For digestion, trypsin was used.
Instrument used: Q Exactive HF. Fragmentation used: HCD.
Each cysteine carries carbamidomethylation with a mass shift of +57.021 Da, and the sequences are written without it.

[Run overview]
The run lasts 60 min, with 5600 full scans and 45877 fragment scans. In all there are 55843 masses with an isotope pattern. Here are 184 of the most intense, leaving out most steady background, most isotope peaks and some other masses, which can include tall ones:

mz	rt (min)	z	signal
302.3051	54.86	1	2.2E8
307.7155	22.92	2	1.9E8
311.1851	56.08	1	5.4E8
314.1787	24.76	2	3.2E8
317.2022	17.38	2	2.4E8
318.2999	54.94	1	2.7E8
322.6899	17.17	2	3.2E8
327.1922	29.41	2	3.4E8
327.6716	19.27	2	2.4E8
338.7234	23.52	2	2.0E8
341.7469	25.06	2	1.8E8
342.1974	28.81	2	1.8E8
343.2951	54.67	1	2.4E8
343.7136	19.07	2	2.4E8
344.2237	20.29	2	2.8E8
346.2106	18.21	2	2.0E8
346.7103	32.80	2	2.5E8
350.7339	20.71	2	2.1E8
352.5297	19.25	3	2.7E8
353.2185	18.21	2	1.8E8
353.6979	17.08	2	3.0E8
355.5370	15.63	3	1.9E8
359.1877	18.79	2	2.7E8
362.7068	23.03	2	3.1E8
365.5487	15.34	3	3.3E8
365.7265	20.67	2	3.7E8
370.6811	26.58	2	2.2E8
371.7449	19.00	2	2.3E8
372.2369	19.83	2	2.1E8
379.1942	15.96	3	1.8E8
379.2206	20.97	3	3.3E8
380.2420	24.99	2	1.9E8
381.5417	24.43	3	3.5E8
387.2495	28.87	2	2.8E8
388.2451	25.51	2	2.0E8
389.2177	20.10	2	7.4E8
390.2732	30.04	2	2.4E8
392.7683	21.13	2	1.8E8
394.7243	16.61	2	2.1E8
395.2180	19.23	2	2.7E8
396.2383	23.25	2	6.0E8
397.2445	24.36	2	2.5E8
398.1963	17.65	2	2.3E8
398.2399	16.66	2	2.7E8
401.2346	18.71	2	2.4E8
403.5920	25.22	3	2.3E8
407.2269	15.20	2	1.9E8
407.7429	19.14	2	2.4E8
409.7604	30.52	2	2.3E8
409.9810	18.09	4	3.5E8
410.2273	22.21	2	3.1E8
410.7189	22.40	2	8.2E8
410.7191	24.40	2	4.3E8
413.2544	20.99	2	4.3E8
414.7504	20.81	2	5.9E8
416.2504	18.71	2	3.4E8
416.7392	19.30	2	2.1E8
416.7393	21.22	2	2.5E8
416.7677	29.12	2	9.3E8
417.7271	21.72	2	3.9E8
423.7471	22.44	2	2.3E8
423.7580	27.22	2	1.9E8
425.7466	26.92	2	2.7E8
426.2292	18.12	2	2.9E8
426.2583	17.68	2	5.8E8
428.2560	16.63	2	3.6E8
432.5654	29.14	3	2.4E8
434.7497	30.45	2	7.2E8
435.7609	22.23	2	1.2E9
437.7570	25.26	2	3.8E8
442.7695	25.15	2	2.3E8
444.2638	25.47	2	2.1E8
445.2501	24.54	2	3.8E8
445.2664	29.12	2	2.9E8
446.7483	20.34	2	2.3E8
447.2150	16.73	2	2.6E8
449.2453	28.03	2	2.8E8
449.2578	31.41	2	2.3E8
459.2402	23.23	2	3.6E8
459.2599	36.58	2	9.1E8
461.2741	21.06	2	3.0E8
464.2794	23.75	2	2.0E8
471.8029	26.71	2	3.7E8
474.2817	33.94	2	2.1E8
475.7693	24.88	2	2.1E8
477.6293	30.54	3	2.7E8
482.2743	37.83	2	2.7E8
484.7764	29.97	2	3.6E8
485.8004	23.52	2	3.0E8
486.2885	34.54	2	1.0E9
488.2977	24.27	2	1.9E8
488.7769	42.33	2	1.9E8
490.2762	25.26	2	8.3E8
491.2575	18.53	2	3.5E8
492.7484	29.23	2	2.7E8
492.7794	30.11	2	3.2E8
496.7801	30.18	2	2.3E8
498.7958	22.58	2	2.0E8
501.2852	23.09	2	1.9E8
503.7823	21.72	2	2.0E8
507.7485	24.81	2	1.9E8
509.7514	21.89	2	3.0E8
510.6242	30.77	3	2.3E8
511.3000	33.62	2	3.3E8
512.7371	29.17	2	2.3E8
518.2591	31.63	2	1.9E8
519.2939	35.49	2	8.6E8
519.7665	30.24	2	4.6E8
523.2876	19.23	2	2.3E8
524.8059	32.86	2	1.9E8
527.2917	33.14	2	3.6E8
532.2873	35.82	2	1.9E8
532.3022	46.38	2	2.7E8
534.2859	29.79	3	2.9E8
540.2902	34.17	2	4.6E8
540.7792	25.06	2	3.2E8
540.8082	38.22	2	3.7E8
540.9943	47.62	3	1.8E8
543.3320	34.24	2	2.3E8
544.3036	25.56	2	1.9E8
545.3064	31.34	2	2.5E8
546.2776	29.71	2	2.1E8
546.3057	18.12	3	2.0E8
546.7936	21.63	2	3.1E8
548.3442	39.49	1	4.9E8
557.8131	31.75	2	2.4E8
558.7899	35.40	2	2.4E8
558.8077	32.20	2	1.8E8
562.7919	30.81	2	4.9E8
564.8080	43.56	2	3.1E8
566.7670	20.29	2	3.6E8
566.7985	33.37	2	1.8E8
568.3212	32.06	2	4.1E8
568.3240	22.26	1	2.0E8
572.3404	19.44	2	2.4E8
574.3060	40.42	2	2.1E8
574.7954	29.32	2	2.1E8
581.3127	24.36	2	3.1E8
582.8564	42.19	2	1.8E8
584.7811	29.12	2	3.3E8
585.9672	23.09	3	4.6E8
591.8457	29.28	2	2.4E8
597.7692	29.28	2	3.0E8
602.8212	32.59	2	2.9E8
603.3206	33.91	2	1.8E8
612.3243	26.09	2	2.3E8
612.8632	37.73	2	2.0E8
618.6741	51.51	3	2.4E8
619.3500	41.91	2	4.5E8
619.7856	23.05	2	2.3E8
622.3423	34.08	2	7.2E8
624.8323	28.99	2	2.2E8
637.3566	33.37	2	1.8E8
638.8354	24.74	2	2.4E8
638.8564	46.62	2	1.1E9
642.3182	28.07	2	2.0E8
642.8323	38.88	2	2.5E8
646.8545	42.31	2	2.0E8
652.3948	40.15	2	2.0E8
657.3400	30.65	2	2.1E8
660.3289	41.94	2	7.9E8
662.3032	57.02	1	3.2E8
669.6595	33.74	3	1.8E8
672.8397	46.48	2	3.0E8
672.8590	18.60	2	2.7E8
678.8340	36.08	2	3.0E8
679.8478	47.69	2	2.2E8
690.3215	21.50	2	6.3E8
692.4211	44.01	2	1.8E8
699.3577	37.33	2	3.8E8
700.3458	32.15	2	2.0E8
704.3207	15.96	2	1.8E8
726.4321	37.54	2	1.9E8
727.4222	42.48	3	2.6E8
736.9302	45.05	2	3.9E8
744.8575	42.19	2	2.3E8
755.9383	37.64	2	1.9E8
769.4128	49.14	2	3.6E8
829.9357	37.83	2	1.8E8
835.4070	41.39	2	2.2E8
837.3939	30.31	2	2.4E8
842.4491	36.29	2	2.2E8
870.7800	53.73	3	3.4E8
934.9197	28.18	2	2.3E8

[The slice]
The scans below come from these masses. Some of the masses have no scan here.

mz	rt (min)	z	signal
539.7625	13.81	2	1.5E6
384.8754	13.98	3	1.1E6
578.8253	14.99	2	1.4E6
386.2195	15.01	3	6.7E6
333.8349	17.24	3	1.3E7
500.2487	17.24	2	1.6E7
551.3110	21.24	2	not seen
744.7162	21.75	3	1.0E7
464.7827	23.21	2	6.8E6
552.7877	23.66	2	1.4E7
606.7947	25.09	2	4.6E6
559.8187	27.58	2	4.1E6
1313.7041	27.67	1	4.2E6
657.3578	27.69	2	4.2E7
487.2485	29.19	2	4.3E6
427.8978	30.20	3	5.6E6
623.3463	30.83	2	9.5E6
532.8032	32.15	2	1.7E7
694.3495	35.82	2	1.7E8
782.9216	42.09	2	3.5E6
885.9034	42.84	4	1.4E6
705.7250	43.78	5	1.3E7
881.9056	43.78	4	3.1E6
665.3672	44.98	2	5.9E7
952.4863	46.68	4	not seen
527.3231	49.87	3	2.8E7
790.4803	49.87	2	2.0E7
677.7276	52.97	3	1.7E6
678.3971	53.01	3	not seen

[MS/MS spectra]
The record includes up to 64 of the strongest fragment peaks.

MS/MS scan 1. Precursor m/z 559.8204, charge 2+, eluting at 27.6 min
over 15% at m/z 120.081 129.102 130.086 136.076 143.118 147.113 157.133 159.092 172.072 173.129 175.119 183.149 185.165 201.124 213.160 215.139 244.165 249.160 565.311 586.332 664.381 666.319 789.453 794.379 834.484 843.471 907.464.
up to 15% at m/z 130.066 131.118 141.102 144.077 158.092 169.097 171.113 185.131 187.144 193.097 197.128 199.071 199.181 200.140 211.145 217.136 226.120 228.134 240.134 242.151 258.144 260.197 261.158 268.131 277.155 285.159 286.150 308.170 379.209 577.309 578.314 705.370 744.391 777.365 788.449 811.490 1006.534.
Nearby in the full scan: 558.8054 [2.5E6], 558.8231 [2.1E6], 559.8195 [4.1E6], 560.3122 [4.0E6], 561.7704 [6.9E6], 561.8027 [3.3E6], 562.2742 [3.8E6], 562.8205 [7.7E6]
Sequences that fit:
1. NGLGIVYVQR (0.99)
Fragment annotation:
mz,ion
175.119,y(1)
565.311,y(4)
664.381,y(5)
834.484,y(7)
172.072,b(2)
285.159,b(3)
158.092,y(1)-17
286.150,y(2)-17
268.131,b(3)-17
144.077,a(2)
228.134,GLG internal
136.076,immonium Y

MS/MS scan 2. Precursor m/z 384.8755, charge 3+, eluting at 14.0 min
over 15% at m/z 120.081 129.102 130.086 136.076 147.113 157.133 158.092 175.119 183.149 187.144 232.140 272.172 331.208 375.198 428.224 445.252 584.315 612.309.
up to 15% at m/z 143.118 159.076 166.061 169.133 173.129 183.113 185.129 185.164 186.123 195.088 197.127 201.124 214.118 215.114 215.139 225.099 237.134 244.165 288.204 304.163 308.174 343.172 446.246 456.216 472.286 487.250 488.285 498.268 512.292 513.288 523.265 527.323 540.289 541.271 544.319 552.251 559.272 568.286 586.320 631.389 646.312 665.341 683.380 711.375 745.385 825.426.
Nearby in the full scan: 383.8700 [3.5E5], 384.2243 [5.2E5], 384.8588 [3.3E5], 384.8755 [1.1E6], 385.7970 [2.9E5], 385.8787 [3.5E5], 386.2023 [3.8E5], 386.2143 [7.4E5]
Sequences that fit:
1. HREELLAER (0.98)
Fragment annotation:
mz,ion
175.119,y(1)
304.163,y(2)
375.198,y(3)
488.285,y(4)
552.251,b(4)
665.341,b(5)
158.092,y(1)-17

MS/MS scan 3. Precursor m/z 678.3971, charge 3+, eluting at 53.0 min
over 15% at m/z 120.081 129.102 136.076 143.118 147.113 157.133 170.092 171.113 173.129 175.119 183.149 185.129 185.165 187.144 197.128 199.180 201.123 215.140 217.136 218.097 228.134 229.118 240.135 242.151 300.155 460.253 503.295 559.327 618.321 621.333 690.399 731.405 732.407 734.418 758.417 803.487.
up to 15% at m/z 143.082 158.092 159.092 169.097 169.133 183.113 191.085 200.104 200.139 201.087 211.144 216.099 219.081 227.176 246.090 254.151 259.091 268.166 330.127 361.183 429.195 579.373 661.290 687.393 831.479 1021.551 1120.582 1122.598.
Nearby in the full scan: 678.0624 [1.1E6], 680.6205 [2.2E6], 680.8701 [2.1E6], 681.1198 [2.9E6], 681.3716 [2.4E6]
Sequences that fit:
1. VGLTFSSAIPAAIISMAILR via the M+2 peak (0.50)
Fragment annotation:
mz,ion
175.119,y(1)
690.399,y(6)
803.487,y(7)
158.092,y(1)-17
129.102,a(2)
120.081,immonium F

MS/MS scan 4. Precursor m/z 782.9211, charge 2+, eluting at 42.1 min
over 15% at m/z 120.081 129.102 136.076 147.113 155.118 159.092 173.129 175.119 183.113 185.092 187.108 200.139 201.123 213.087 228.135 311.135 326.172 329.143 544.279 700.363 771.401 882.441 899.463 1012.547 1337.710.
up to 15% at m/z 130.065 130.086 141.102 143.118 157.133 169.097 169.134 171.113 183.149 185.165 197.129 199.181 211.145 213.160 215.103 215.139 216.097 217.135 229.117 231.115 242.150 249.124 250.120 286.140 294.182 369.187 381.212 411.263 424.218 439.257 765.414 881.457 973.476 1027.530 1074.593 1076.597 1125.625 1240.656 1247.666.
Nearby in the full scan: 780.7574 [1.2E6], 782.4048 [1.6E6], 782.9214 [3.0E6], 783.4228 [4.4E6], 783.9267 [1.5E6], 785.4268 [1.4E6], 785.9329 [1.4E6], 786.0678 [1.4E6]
Sequences that fit:
1. NIPDLIQAGVYSFK (0.99)
Fragment annotation:
mz,ion
147.113,y(1)
294.182,y(2)
381.212,y(3)
544.279,y(4)
700.363,y(6)
771.401,y(7)
899.463,y(8)
1012.547,y(9)
1125.625,y(10)
1240.656,y(11)
1337.710,y(12)
228.135,b(2)
129.102,y(1)-18
130.086,y(1)-17
881.457,y(8)-18
882.441,y(8)-17
200.139,a(2)
183.149,IP-28 internal
185.092,PD-28 internal
201.123,DL-28 internal
211.145,IP internal
213.087,PD internal
229.117,DL internal
242.150,IQ internal
326.172,IPD internal
439.257,IPDL internal
120.081,immonium F
136.076,immonium Y

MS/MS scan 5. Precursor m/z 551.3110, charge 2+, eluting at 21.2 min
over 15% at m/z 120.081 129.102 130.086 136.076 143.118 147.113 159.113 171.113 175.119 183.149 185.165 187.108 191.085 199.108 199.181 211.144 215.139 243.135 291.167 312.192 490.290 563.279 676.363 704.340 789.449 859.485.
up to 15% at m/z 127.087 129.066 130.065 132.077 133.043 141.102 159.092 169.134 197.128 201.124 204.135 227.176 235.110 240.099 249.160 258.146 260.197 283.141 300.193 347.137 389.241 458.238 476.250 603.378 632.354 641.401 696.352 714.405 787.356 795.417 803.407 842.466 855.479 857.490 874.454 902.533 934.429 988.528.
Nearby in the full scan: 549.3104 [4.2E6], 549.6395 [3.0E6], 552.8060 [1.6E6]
Sequences that fit:
1. LEQQLTLEK (0.99)
Fragment annotation:
mz,ion
147.113,y(1)
389.241,y(3)
490.290,y(4)
603.378,y(5)
859.485,y(7)
988.528,y(8)
243.135,b(2)
129.102,y(1)-18
130.086,y(1)-17
258.146,y(2)-18
714.405,y(6)-17
842.466,y(7)-17
696.352,b(6)-17
215.139,a(2)

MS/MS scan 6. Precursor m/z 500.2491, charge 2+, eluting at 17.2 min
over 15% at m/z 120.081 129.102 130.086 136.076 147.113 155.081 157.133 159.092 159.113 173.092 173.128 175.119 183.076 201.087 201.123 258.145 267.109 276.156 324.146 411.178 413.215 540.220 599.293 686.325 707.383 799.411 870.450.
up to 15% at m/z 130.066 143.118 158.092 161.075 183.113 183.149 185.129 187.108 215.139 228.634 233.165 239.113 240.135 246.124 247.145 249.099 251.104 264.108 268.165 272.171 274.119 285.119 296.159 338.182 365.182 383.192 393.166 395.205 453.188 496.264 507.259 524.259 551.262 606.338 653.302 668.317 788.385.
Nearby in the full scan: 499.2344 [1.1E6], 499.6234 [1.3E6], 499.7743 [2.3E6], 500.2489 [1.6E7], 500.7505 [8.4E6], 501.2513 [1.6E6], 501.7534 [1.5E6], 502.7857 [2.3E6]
Sequences that fit:
1. EALSWHEK (0.99)
Fragment annotation:
mz,ion
147.113,y(1)
276.156,y(2)
413.215,y(3)
599.293,y(4)
686.325,y(5)
799.411,y(6)
870.450,y(7)
201.087,b(2)
129.102,y(1)-18
130.086,y(1)-17
258.145,y(2)-18
395.205,y(3)-18
668.317,y(5)-18
183.076,b(2)-18
296.159,b(3)-18
383.192,b(4)-18
173.092,a(2)
157.133,AL-28 internal
173.128,LS-28 internal
183.113,LS-18 internal
185.129,AL internal
201.123,LS internal
239.113,HE-28 internal
246.124,SW-28 internal
249.099,HE-18 internal
267.109,HE internal
274.119,SW internal
324.146,WH internal
393.166,SWH-18 internal
411.178,SWH internal
453.188,WHE internal
524.259,LSWH internal
540.220,SWHE internal
159.092,immonium W

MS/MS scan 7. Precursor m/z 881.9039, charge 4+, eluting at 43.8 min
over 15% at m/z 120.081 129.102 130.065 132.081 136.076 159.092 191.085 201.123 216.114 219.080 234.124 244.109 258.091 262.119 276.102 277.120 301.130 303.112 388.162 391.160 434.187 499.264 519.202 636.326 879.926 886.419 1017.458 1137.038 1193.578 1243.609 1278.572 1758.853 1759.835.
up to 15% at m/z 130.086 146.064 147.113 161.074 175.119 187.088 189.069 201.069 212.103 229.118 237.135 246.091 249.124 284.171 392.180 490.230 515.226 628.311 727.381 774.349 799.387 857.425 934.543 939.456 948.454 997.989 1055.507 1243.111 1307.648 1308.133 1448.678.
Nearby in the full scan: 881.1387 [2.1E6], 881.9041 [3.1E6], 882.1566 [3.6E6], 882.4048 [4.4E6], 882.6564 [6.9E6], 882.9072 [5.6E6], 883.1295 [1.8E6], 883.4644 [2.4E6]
Sequences that fit:
1. MSGWGMNFEVLYDVHPNVGLGGFMSYHTNHK (0.99)
Fragment annotation:
mz,ion
147.113,y(1)
284.171,y(2)
499.264,y(4)
636.326,y(5)
799.387,y(6)
886.419,y(7)
1017.458,y(8)
1278.572,y(11)
1448.678,y(13)
1758.853,y(16)
879.926,y(16)^2
948.454,y(17)^2
997.989,y(18)^2
1055.507,y(19)^2
1137.038,y(20)^2
1193.578,y(21)^2
1243.111,y(22)^2
219.080,b(2)
276.102,b(3)
519.202,b(5)
129.102,y(1)-18
130.086,y(1)-17
939.456,y(17)-18^2
201.069,b(2)-18
258.091,b(3)-18
191.085,a(2)
161.074,GM-28 internal
189.069,GM internal
201.123,EV-28 internal
212.103,PN internal
216.114,GW-28 internal
229.118,EV internal
234.124,NF-28 internal
237.135,VH internal
244.109,GW internal
246.091,MN internal
249.124,FE-28 internal
262.119,NF internal
277.120,FE internal
301.130,YH internal
303.112,GMN internal
388.162,SYH internal
391.160,NFE internal
392.180,LYD internal
490.230,NFEV internal
515.226,YDVH internal
120.081,immonium F
136.076,immonium Y
159.092,immonium W
1243.609,y(22)^2 isotope

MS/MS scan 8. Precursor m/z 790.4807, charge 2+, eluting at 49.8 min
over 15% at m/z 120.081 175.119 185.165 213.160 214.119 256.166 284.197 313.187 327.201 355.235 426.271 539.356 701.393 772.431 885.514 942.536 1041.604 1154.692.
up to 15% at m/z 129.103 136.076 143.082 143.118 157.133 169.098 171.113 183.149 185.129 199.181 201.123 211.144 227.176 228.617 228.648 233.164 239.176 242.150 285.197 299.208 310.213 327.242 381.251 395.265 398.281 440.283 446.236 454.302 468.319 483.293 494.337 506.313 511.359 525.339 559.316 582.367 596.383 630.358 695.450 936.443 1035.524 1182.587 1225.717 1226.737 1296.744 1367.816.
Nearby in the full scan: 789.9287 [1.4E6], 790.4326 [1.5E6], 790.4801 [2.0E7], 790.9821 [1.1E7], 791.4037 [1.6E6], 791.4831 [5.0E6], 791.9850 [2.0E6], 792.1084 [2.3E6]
Sequences that fit:
1. VLAAALVGIAAALAAER (0.99)
Fragment annotation:
mz,ion
175.119,y(1)
446.236,y(4)
559.316,y(5)
630.358,y(6)
701.393,y(7)
772.431,y(8)
885.514,y(9)
942.536,y(10)
1041.604,y(11)
1154.692,y(12)
1225.717,y(13)
213.160,b(2)
284.197,b(3)
355.235,b(4)
426.271,b(5)
539.356,b(6)
695.450,b(8)
185.165,a(2)
327.242,a(4)
511.359,a(6)
143.082,AA internal
143.118,GI-28 internal
157.133,LA-28 internal
171.113,GI internal
185.129,LA internal
214.119,AAA internal
242.150,GIA internal
256.166,LAA internal
313.187,GIAA internal
327.201,LAAA internal

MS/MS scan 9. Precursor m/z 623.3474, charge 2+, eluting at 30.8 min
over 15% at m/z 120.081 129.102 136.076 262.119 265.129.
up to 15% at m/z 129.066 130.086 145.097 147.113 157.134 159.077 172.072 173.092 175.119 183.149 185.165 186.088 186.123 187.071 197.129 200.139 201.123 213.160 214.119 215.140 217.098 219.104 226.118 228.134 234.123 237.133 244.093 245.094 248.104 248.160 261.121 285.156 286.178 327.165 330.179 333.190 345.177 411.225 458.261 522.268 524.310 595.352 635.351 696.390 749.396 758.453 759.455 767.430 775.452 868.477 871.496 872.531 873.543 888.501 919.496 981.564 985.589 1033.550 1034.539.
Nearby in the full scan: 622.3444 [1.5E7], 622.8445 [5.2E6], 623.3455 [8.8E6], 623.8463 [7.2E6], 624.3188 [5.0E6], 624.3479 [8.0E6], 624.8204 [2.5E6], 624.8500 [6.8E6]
Sequences that fit:
1. VLNGINLPYSR (0.70)
Fragment annotation:
mz,ion
175.119,y(1)
522.268,y(4)
635.351,y(5)
749.396,y(6)
919.496,y(8)
1033.550,y(9)
213.160,b(2)
185.165,a(2)
136.076,immonium Y

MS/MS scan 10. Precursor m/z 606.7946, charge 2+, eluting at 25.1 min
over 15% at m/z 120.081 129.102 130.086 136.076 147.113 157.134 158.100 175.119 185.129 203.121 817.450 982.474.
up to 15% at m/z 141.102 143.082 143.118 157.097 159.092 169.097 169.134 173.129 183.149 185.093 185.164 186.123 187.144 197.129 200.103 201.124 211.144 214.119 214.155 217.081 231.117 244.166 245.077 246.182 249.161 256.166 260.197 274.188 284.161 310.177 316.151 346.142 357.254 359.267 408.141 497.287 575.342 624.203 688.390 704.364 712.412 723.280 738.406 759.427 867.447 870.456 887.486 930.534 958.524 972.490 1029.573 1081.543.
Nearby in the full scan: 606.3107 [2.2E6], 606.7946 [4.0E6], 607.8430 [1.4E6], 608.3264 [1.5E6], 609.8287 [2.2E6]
Sequences that fit:
1. MVDEYSEVIK (0.99)
Fragment annotation:
mz,ion
147.113,y(1)
260.197,y(2)
359.267,y(3)
575.342,y(5)
738.406,y(6)
867.447,y(7)
982.474,y(8)
1081.543,y(9)
231.117,b(2)
346.142,b(3)
129.102,y(1)-18
130.086,y(1)-17
203.121,a(2)
316.151,SEV internal
408.141,DEY internal
136.076,immonium Y

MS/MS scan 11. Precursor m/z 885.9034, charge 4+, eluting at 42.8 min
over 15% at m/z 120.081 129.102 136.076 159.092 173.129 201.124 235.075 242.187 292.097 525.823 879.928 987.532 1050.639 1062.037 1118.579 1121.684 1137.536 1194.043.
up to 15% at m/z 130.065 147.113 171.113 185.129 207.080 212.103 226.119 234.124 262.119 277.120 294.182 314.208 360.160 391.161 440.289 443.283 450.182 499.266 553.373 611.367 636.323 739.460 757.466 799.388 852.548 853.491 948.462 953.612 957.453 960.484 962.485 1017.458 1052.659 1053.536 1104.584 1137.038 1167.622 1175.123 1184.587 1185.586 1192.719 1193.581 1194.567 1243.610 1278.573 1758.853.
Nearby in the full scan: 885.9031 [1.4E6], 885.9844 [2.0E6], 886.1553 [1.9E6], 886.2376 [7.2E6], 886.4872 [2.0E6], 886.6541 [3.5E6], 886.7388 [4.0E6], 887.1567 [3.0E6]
Relative to scan 7, this peptide measures about 16.00 Da heavier. The peaks in common include scan 7's y(6), y(8), y(11), y(16), y(16)^2, y(17)^2, y(20)^2 and y(21)^2. Shifted by that mass: scan 7's b(2) to 235.075, b(3) to 292.097.
Sequences that fit:
1. M(+15.99)SGWGMNFEVLYDVHPNVGLGGFMSYHTNHK (0.90)
Fragment annotation:
mz,ion
147.113,y(1)
499.266,y(4)
636.323,y(5)
799.388,y(6)
1017.458,y(8)
1278.573,y(11)
1758.853,y(16)
879.928,y(16)^2
948.462,y(17)^2
1137.038,y(20)^2
1193.581,y(21)^2
235.075,b(2)
292.097,b(3)
129.102,y(1)-18
1184.587,y(21)-18^2
207.080,a(2)
262.119,GGF internal
391.161,NFE internal
450.182,GMNF internal
120.081,immonium F
136.076,immonium Y
159.092,immonium W
1137.536,y(20)^2 isotope

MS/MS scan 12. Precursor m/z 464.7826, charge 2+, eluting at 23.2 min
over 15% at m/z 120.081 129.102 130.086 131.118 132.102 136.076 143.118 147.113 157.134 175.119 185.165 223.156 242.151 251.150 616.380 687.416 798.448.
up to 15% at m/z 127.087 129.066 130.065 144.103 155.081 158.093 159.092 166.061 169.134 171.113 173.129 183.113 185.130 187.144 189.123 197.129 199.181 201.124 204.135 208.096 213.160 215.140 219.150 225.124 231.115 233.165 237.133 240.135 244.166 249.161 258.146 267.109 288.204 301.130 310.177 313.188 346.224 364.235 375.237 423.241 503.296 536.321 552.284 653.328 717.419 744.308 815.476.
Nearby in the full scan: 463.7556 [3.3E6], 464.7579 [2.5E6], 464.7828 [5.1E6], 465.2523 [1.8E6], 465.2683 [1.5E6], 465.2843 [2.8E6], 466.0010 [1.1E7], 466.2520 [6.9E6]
Sequences that fit:
1. LQALQSLR (0.99)
Fragment annotation:
mz,ion
175.119,y(1)
288.204,y(2)
375.237,y(3)
503.296,y(4)
616.380,y(5)
687.416,y(6)
815.476,y(7)
242.151,b(2)
313.188,b(3)
158.093,y(1)-17
798.448,y(7)-17
225.124,b(2)-17
536.321,b(5)-18

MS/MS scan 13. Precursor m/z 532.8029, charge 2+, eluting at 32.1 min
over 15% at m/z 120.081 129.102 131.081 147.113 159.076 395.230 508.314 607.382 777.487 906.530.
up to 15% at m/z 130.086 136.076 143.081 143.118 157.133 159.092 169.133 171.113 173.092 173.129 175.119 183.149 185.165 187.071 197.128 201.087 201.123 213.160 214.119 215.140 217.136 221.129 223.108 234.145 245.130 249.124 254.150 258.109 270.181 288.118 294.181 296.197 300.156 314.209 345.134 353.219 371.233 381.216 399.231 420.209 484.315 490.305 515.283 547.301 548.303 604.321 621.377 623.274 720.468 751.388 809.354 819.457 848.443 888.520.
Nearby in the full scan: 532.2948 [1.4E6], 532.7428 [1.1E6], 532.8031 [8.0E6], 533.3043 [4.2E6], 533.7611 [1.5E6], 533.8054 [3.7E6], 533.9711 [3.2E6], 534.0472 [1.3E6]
Sequences that fit: unassigned

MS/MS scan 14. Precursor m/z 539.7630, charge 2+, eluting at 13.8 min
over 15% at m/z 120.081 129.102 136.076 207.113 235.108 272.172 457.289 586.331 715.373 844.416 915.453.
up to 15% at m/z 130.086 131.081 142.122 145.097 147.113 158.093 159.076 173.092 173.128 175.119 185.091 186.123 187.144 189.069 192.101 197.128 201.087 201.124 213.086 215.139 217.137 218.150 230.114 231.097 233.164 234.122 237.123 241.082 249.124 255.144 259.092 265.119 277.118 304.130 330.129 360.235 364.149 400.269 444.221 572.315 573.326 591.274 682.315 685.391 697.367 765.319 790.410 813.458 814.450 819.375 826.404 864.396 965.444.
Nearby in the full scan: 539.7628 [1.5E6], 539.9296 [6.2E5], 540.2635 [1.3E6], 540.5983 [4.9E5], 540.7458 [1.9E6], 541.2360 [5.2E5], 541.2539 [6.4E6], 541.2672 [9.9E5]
Sequences that fit:
1. YAEEEGKPR (0.99)
Fragment annotation:
mz,ion
175.119,y(1)
272.172,y(2)
400.269,y(3)
457.289,y(4)
586.331,y(5)
715.373,y(6)
844.416,y(7)
915.453,y(8)
235.108,b(2)
364.149,b(3)
158.093,y(1)-17
255.144,y(2)-17
697.367,y(6)-18
826.404,y(7)-18
207.113,a(2)
173.092,AE-28 internal
186.123,GK internal
201.087,AE internal
231.097,EE-28 internal
241.082,EE-18 internal
259.092,EE internal
330.129,AEE internal
136.076,immonium Y

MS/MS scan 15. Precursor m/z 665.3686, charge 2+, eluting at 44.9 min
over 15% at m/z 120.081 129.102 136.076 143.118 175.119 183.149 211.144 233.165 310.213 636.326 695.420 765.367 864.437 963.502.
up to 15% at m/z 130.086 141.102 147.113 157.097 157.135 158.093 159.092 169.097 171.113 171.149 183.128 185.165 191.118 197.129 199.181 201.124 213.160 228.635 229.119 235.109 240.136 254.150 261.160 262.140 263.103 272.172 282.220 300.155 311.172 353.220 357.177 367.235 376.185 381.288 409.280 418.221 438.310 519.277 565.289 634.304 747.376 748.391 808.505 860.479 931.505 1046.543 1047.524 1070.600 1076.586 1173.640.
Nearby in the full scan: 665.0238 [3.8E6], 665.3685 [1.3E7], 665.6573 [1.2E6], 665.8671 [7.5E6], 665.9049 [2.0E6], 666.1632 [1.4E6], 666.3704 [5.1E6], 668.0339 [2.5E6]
Sequences that fit:
1. GVPLVVEAFGWR (0.99)
Fragment annotation:
mz,ion
175.119,y(1)
418.221,y(3)
565.289,y(4)
636.326,y(5)
765.367,y(6)
864.437,y(7)
963.502,y(8)
1076.586,y(9)
1173.640,y(10)
157.097,b(2)
254.150,b(3)
367.235,b(4)
158.093,y(1)-17
129.102,a(2)
300.155,VEA internal
310.213,VPL internal
409.280,VPLV internal
120.081,immonium F
159.092,immonium W

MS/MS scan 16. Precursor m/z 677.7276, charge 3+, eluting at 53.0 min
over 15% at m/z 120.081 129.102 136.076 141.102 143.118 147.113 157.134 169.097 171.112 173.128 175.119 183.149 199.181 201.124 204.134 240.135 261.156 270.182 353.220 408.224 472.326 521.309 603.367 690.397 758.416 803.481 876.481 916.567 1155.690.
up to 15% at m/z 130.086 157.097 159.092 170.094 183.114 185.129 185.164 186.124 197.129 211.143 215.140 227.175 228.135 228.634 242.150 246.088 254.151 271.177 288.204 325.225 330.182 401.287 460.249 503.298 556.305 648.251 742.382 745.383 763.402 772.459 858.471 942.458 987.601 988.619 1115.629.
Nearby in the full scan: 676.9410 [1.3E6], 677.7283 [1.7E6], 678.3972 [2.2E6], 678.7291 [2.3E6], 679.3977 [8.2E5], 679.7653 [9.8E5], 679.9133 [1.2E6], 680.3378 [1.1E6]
Sequences that fit:
1. VGLTFSSAIPAAIISMAILR (0.99)
Fragment annotation:
mz,ion
175.119,y(1)
288.204,y(2)
401.287,y(3)
472.326,y(4)
603.367,y(5)
690.397,y(6)
803.481,y(7)
916.567,y(8)
987.601,y(9)
1155.690,y(11)
157.097,b(2)
270.182,b(3)
763.402,b(8)
876.481,b(9)
271.177,y(2)-17
521.309,y(10)-17^2
353.220,b(4)-18
745.383,b(8)-18
858.471,b(9)-18
129.102,a(2)
141.102,PA-28 internal
143.118,GL-28 internal
157.134,AI-28 internal
169.097,PA internal
171.112,GL internal
173.128,IS-28 internal
183.114,IS-18 internal
183.149,IP-28 internal
185.129,AI internal
197.129,LT-18 internal
199.181,II-28 internal
201.124,IS internal
211.143,IP internal
215.140,LT internal
227.175,II internal
240.135,PAA internal
120.081,immonium F

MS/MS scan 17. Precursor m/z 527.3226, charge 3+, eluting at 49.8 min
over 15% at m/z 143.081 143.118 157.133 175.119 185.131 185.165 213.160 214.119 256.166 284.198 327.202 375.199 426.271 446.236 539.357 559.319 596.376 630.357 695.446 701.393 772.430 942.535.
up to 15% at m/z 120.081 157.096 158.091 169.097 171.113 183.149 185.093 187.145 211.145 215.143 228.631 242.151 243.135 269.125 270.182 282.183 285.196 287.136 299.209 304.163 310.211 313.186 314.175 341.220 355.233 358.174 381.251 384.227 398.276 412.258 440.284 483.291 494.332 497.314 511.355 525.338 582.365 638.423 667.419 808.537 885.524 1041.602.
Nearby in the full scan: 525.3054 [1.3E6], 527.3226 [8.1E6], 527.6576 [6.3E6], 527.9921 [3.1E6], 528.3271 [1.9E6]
The same neutral mass as scan 8, in a different charge state and at about the same time. Recurring here: scan 8's y(1), y(4), y(5), y(6), y(7), y(8), y(10) and y(11).
Sequences that fit:
1. VLAAALVGIAAALAAER (0.99)
Fragment annotation:
mz,ion
175.119,y(1)
304.163,y(2)
375.199,y(3)
446.236,y(4)
559.319,y(5)
630.357,y(6)
701.393,y(7)
772.430,y(8)
942.535,y(10)
1041.602,y(11)
213.160,b(2)
284.198,b(3)
355.233,b(4)
426.271,b(5)
539.357,b(6)
638.423,b(7)
695.446,b(8)
158.091,y(1)-17
287.136,y(2)-17
358.174,y(3)-17
185.165,a(2)
398.276,a(5)
143.081,AA internal
143.118,GI-28 internal
157.096,VG internal
171.113,GI internal
214.119,AAA internal
242.151,GIA internal
256.166,LAA internal
270.182,LVG internal
313.186,GIAA internal
327.202,LAAA internal
341.220,ALVG internal

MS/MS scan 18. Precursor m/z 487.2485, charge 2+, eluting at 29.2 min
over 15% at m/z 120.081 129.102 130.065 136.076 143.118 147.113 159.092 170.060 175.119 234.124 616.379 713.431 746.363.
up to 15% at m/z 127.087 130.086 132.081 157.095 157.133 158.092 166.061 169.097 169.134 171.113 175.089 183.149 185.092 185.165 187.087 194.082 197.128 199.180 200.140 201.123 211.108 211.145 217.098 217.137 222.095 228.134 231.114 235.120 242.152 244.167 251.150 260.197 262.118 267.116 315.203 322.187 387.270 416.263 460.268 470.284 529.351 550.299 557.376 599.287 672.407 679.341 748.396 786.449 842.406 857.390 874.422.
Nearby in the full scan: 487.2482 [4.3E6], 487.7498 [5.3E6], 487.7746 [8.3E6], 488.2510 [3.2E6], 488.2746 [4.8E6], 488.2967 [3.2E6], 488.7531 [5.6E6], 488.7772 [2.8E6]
Sequences that fit:
1. VQFNYFR (0.80)
Fragment annotation:
mz,ion
175.119,y(1)
322.187,y(2)
746.363,y(5)
874.422,y(6)
228.134,b(2)
158.092,y(1)-17
857.390,y(6)-17
211.108,b(2)-17
200.140,a(2)
120.081,immonium F
136.076,immonium Y

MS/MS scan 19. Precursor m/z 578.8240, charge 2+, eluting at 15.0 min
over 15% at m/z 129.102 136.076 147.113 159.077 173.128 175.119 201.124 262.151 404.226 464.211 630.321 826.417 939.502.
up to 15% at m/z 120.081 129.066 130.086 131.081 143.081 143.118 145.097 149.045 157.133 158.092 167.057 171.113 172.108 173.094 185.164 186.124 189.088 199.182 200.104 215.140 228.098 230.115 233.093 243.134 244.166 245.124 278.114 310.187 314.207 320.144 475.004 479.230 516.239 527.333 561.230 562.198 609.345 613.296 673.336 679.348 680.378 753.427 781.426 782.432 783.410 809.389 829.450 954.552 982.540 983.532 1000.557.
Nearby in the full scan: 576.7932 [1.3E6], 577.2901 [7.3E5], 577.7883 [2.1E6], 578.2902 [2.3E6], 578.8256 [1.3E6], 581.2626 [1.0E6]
Sequences that fit:
1. SLIGRPETQR (0.99)
Fragment annotation:
mz,ion
175.119,y(1)
404.226,y(3)
630.321,y(5)
201.124,b(2)
314.207,b(3)
527.333,b(5)
753.427,b(7)
982.540,b(9)
158.092,y(1)-17
516.239,y(4)-17
613.296,y(5)-17
826.417,y(7)-17
939.502,y(8)-17
173.128,a(2)
143.118,IG-28 internal
171.113,IG internal
230.115,TQ internal

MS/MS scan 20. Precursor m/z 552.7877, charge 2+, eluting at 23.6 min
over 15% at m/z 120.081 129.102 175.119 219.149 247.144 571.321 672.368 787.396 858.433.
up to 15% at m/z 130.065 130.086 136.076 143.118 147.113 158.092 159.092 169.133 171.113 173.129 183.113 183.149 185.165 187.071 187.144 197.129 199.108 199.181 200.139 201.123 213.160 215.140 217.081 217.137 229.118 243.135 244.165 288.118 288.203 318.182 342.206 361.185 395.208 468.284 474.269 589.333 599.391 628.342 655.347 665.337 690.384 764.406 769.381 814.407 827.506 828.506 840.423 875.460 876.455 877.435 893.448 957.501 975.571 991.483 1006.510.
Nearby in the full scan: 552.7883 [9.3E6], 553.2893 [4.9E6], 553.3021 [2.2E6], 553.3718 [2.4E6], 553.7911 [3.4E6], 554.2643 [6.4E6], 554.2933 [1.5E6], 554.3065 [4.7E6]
Sequences that fit:
1. FVADTPLGER (0.99)
Fragment annotation:
mz,ion
175.119,y(1)
361.185,y(3)
474.269,y(4)
571.321,y(5)
672.368,y(6)
787.396,y(7)
858.433,y(8)
957.501,y(9)
247.144,b(2)
318.182,b(3)
158.092,y(1)-17
655.347,y(6)-17
769.381,y(7)-18
840.423,y(8)-18
219.149,a(2)
143.118,VA-28 internal
171.113,VA internal
187.071,AD internal
199.108,TP internal
217.081,DT internal
288.118,ADT internal
120.081,immonium F

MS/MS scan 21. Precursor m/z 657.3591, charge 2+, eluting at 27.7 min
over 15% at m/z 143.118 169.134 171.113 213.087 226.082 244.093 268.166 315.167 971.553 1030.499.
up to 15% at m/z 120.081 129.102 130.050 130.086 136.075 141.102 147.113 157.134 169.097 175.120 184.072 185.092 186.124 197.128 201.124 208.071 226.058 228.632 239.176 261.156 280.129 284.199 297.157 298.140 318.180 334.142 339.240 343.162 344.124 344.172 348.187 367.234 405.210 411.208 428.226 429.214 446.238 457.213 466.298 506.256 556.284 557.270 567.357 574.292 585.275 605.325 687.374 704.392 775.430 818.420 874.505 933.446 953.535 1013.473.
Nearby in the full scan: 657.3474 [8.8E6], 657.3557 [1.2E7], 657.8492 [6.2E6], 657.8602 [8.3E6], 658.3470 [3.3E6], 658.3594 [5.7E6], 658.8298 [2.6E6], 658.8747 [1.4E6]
Sequences that fit:
1. (+42.01)-SNVPVAVVTGSNK (0.99)
Fragment annotation:
mz,ion
147.113,y(1)
261.156,y(2)
348.187,y(3)
405.210,y(4)
506.256,y(5)
605.325,y(6)
704.392,y(7)
775.430,y(8)
874.505,y(9)
971.553,y(10)
130.050,b(1)
244.093,b(2)
343.162,b(3)
129.102,y(1)-18
130.086,y(1)-17
687.374,y(7)-17
953.535,y(10)-18
226.082,b(2)-18
315.167,a(3)
143.118,VA-28 internal
169.134,VP-28 internal
171.113,VA internal
197.128,VP internal
201.124,VT internal
268.166,PVA internal
367.234,VPVA internal

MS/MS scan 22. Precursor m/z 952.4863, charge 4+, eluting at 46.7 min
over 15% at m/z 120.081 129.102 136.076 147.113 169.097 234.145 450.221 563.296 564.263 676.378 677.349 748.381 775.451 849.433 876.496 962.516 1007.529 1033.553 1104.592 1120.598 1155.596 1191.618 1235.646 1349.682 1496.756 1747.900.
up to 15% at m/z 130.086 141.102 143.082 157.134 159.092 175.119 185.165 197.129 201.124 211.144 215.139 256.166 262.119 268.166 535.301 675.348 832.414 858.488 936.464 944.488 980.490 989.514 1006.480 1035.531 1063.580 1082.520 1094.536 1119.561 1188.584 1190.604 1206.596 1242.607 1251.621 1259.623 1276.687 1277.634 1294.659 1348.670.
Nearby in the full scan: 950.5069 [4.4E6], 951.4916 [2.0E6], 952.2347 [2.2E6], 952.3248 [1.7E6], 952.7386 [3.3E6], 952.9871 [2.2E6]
Sequences that fit:
1. AALPSHVVTMLDNFPTNLHPMSQLSAAITALNSESK via the M+1 peak (0.99)
Fragment annotation:
mz,ion
147.113,y(1)
234.145,y(2)
450.221,y(4)
564.263,y(5)
677.349,y(6)
748.381,y(7)
849.433,y(8)
962.516,y(9)
1033.553,y(10)
1104.592,y(11)
1191.618,y(12)
1747.900,y(17)
1155.596,y(22)^2
143.082,b(2)
256.166,b(3)
676.378,b(7)
775.451,b(8)
876.496,b(9)
1007.529,b(10)
1235.646,b(12)
1349.682,b(13)
675.348,b(13)^2
1496.756,b(14)
1251.621,b(23)^2
129.102,y(1)-18
130.086,y(1)-17
832.414,y(8)-17
1277.634,y(24)-17^2
858.488,b(9)-18
989.514,b(10)-18
1242.607,b(23)-18^2
197.129,IT-18 internal
201.124,VT internal
211.144,LP internal
215.139,IT internal
262.119,NF internal
563.296,PTNLH internal
120.081,immonium F

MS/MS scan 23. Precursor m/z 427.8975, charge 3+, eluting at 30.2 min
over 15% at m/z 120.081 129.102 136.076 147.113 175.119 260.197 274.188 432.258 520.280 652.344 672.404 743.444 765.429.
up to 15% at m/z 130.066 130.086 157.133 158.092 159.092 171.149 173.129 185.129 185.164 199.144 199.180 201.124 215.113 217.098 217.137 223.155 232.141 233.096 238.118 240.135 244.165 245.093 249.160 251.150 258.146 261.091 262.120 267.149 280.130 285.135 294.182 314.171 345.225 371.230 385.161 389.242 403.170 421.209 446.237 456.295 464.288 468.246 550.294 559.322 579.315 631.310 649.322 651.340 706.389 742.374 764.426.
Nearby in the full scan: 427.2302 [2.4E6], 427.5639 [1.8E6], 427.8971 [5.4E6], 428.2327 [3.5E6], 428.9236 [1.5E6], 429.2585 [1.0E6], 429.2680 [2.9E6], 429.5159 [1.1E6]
Sequences that fit:
1. EKLDYIMELK (0.99)
Fragment annotation:
mz,ion
147.113,y(1)
260.197,y(2)
389.242,y(3)
520.280,y(4)
258.146,b(2)
371.230,b(3)
649.322,b(5)
129.102,y(1)-18
130.086,y(1)-17
240.135,b(2)-18
468.246,b(4)-18
631.310,b(5)-18
136.076,immonium Y

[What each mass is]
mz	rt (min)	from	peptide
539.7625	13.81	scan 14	YAEEEGKPR
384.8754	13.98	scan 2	HREELLAER
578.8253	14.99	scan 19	SLIGRPETQR
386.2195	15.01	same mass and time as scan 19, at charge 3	SLIGRPETQR
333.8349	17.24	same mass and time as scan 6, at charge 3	EALSWHEK
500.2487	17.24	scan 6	EALSWHEK
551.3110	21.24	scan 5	LEQQLTLEK
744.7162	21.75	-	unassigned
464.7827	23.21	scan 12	LQALQSLR
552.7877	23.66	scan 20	FVADTPLGER
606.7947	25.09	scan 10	MVDEYSEVIK
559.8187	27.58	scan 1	NGLGIVYVQR
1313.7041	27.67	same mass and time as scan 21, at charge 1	(+42.01)-SNVPVAVVTGSNK
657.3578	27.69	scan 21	(+42.01)-SNVPVAVVTGSNK
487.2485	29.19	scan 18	VQFNYFR (uncertain)
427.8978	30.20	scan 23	EKLDYIMELK
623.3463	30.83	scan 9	VLNGINLPYSR (uncertain)
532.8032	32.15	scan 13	unassigned
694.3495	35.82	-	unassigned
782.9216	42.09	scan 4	NIPDLIQAGVYSFK
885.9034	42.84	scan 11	M(+15.99)SGWGMNFEVLYDVHPNVGLGGFMSYHTNHK
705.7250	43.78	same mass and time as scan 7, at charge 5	MSGWGMNFEVLYDVHPNVGLGGFMSYHTNHK
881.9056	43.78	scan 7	MSGWGMNFEVLYDVHPNVGLGGFMSYHTNHK
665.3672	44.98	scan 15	GVPLVVEAFGWR
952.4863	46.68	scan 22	AALPSHVVTMLDNFPTNLHPMSQLSAAITALNSESK via the M+1 peak
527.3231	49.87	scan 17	VLAAALVGIAAALAAER
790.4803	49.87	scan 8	VLAAALVGIAAALAAER
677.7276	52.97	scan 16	VGLTFSSAIPAAIISMAILR
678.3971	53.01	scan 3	VGLTFSSAIPAAIISMAILR via the M+2 peak (only a guess)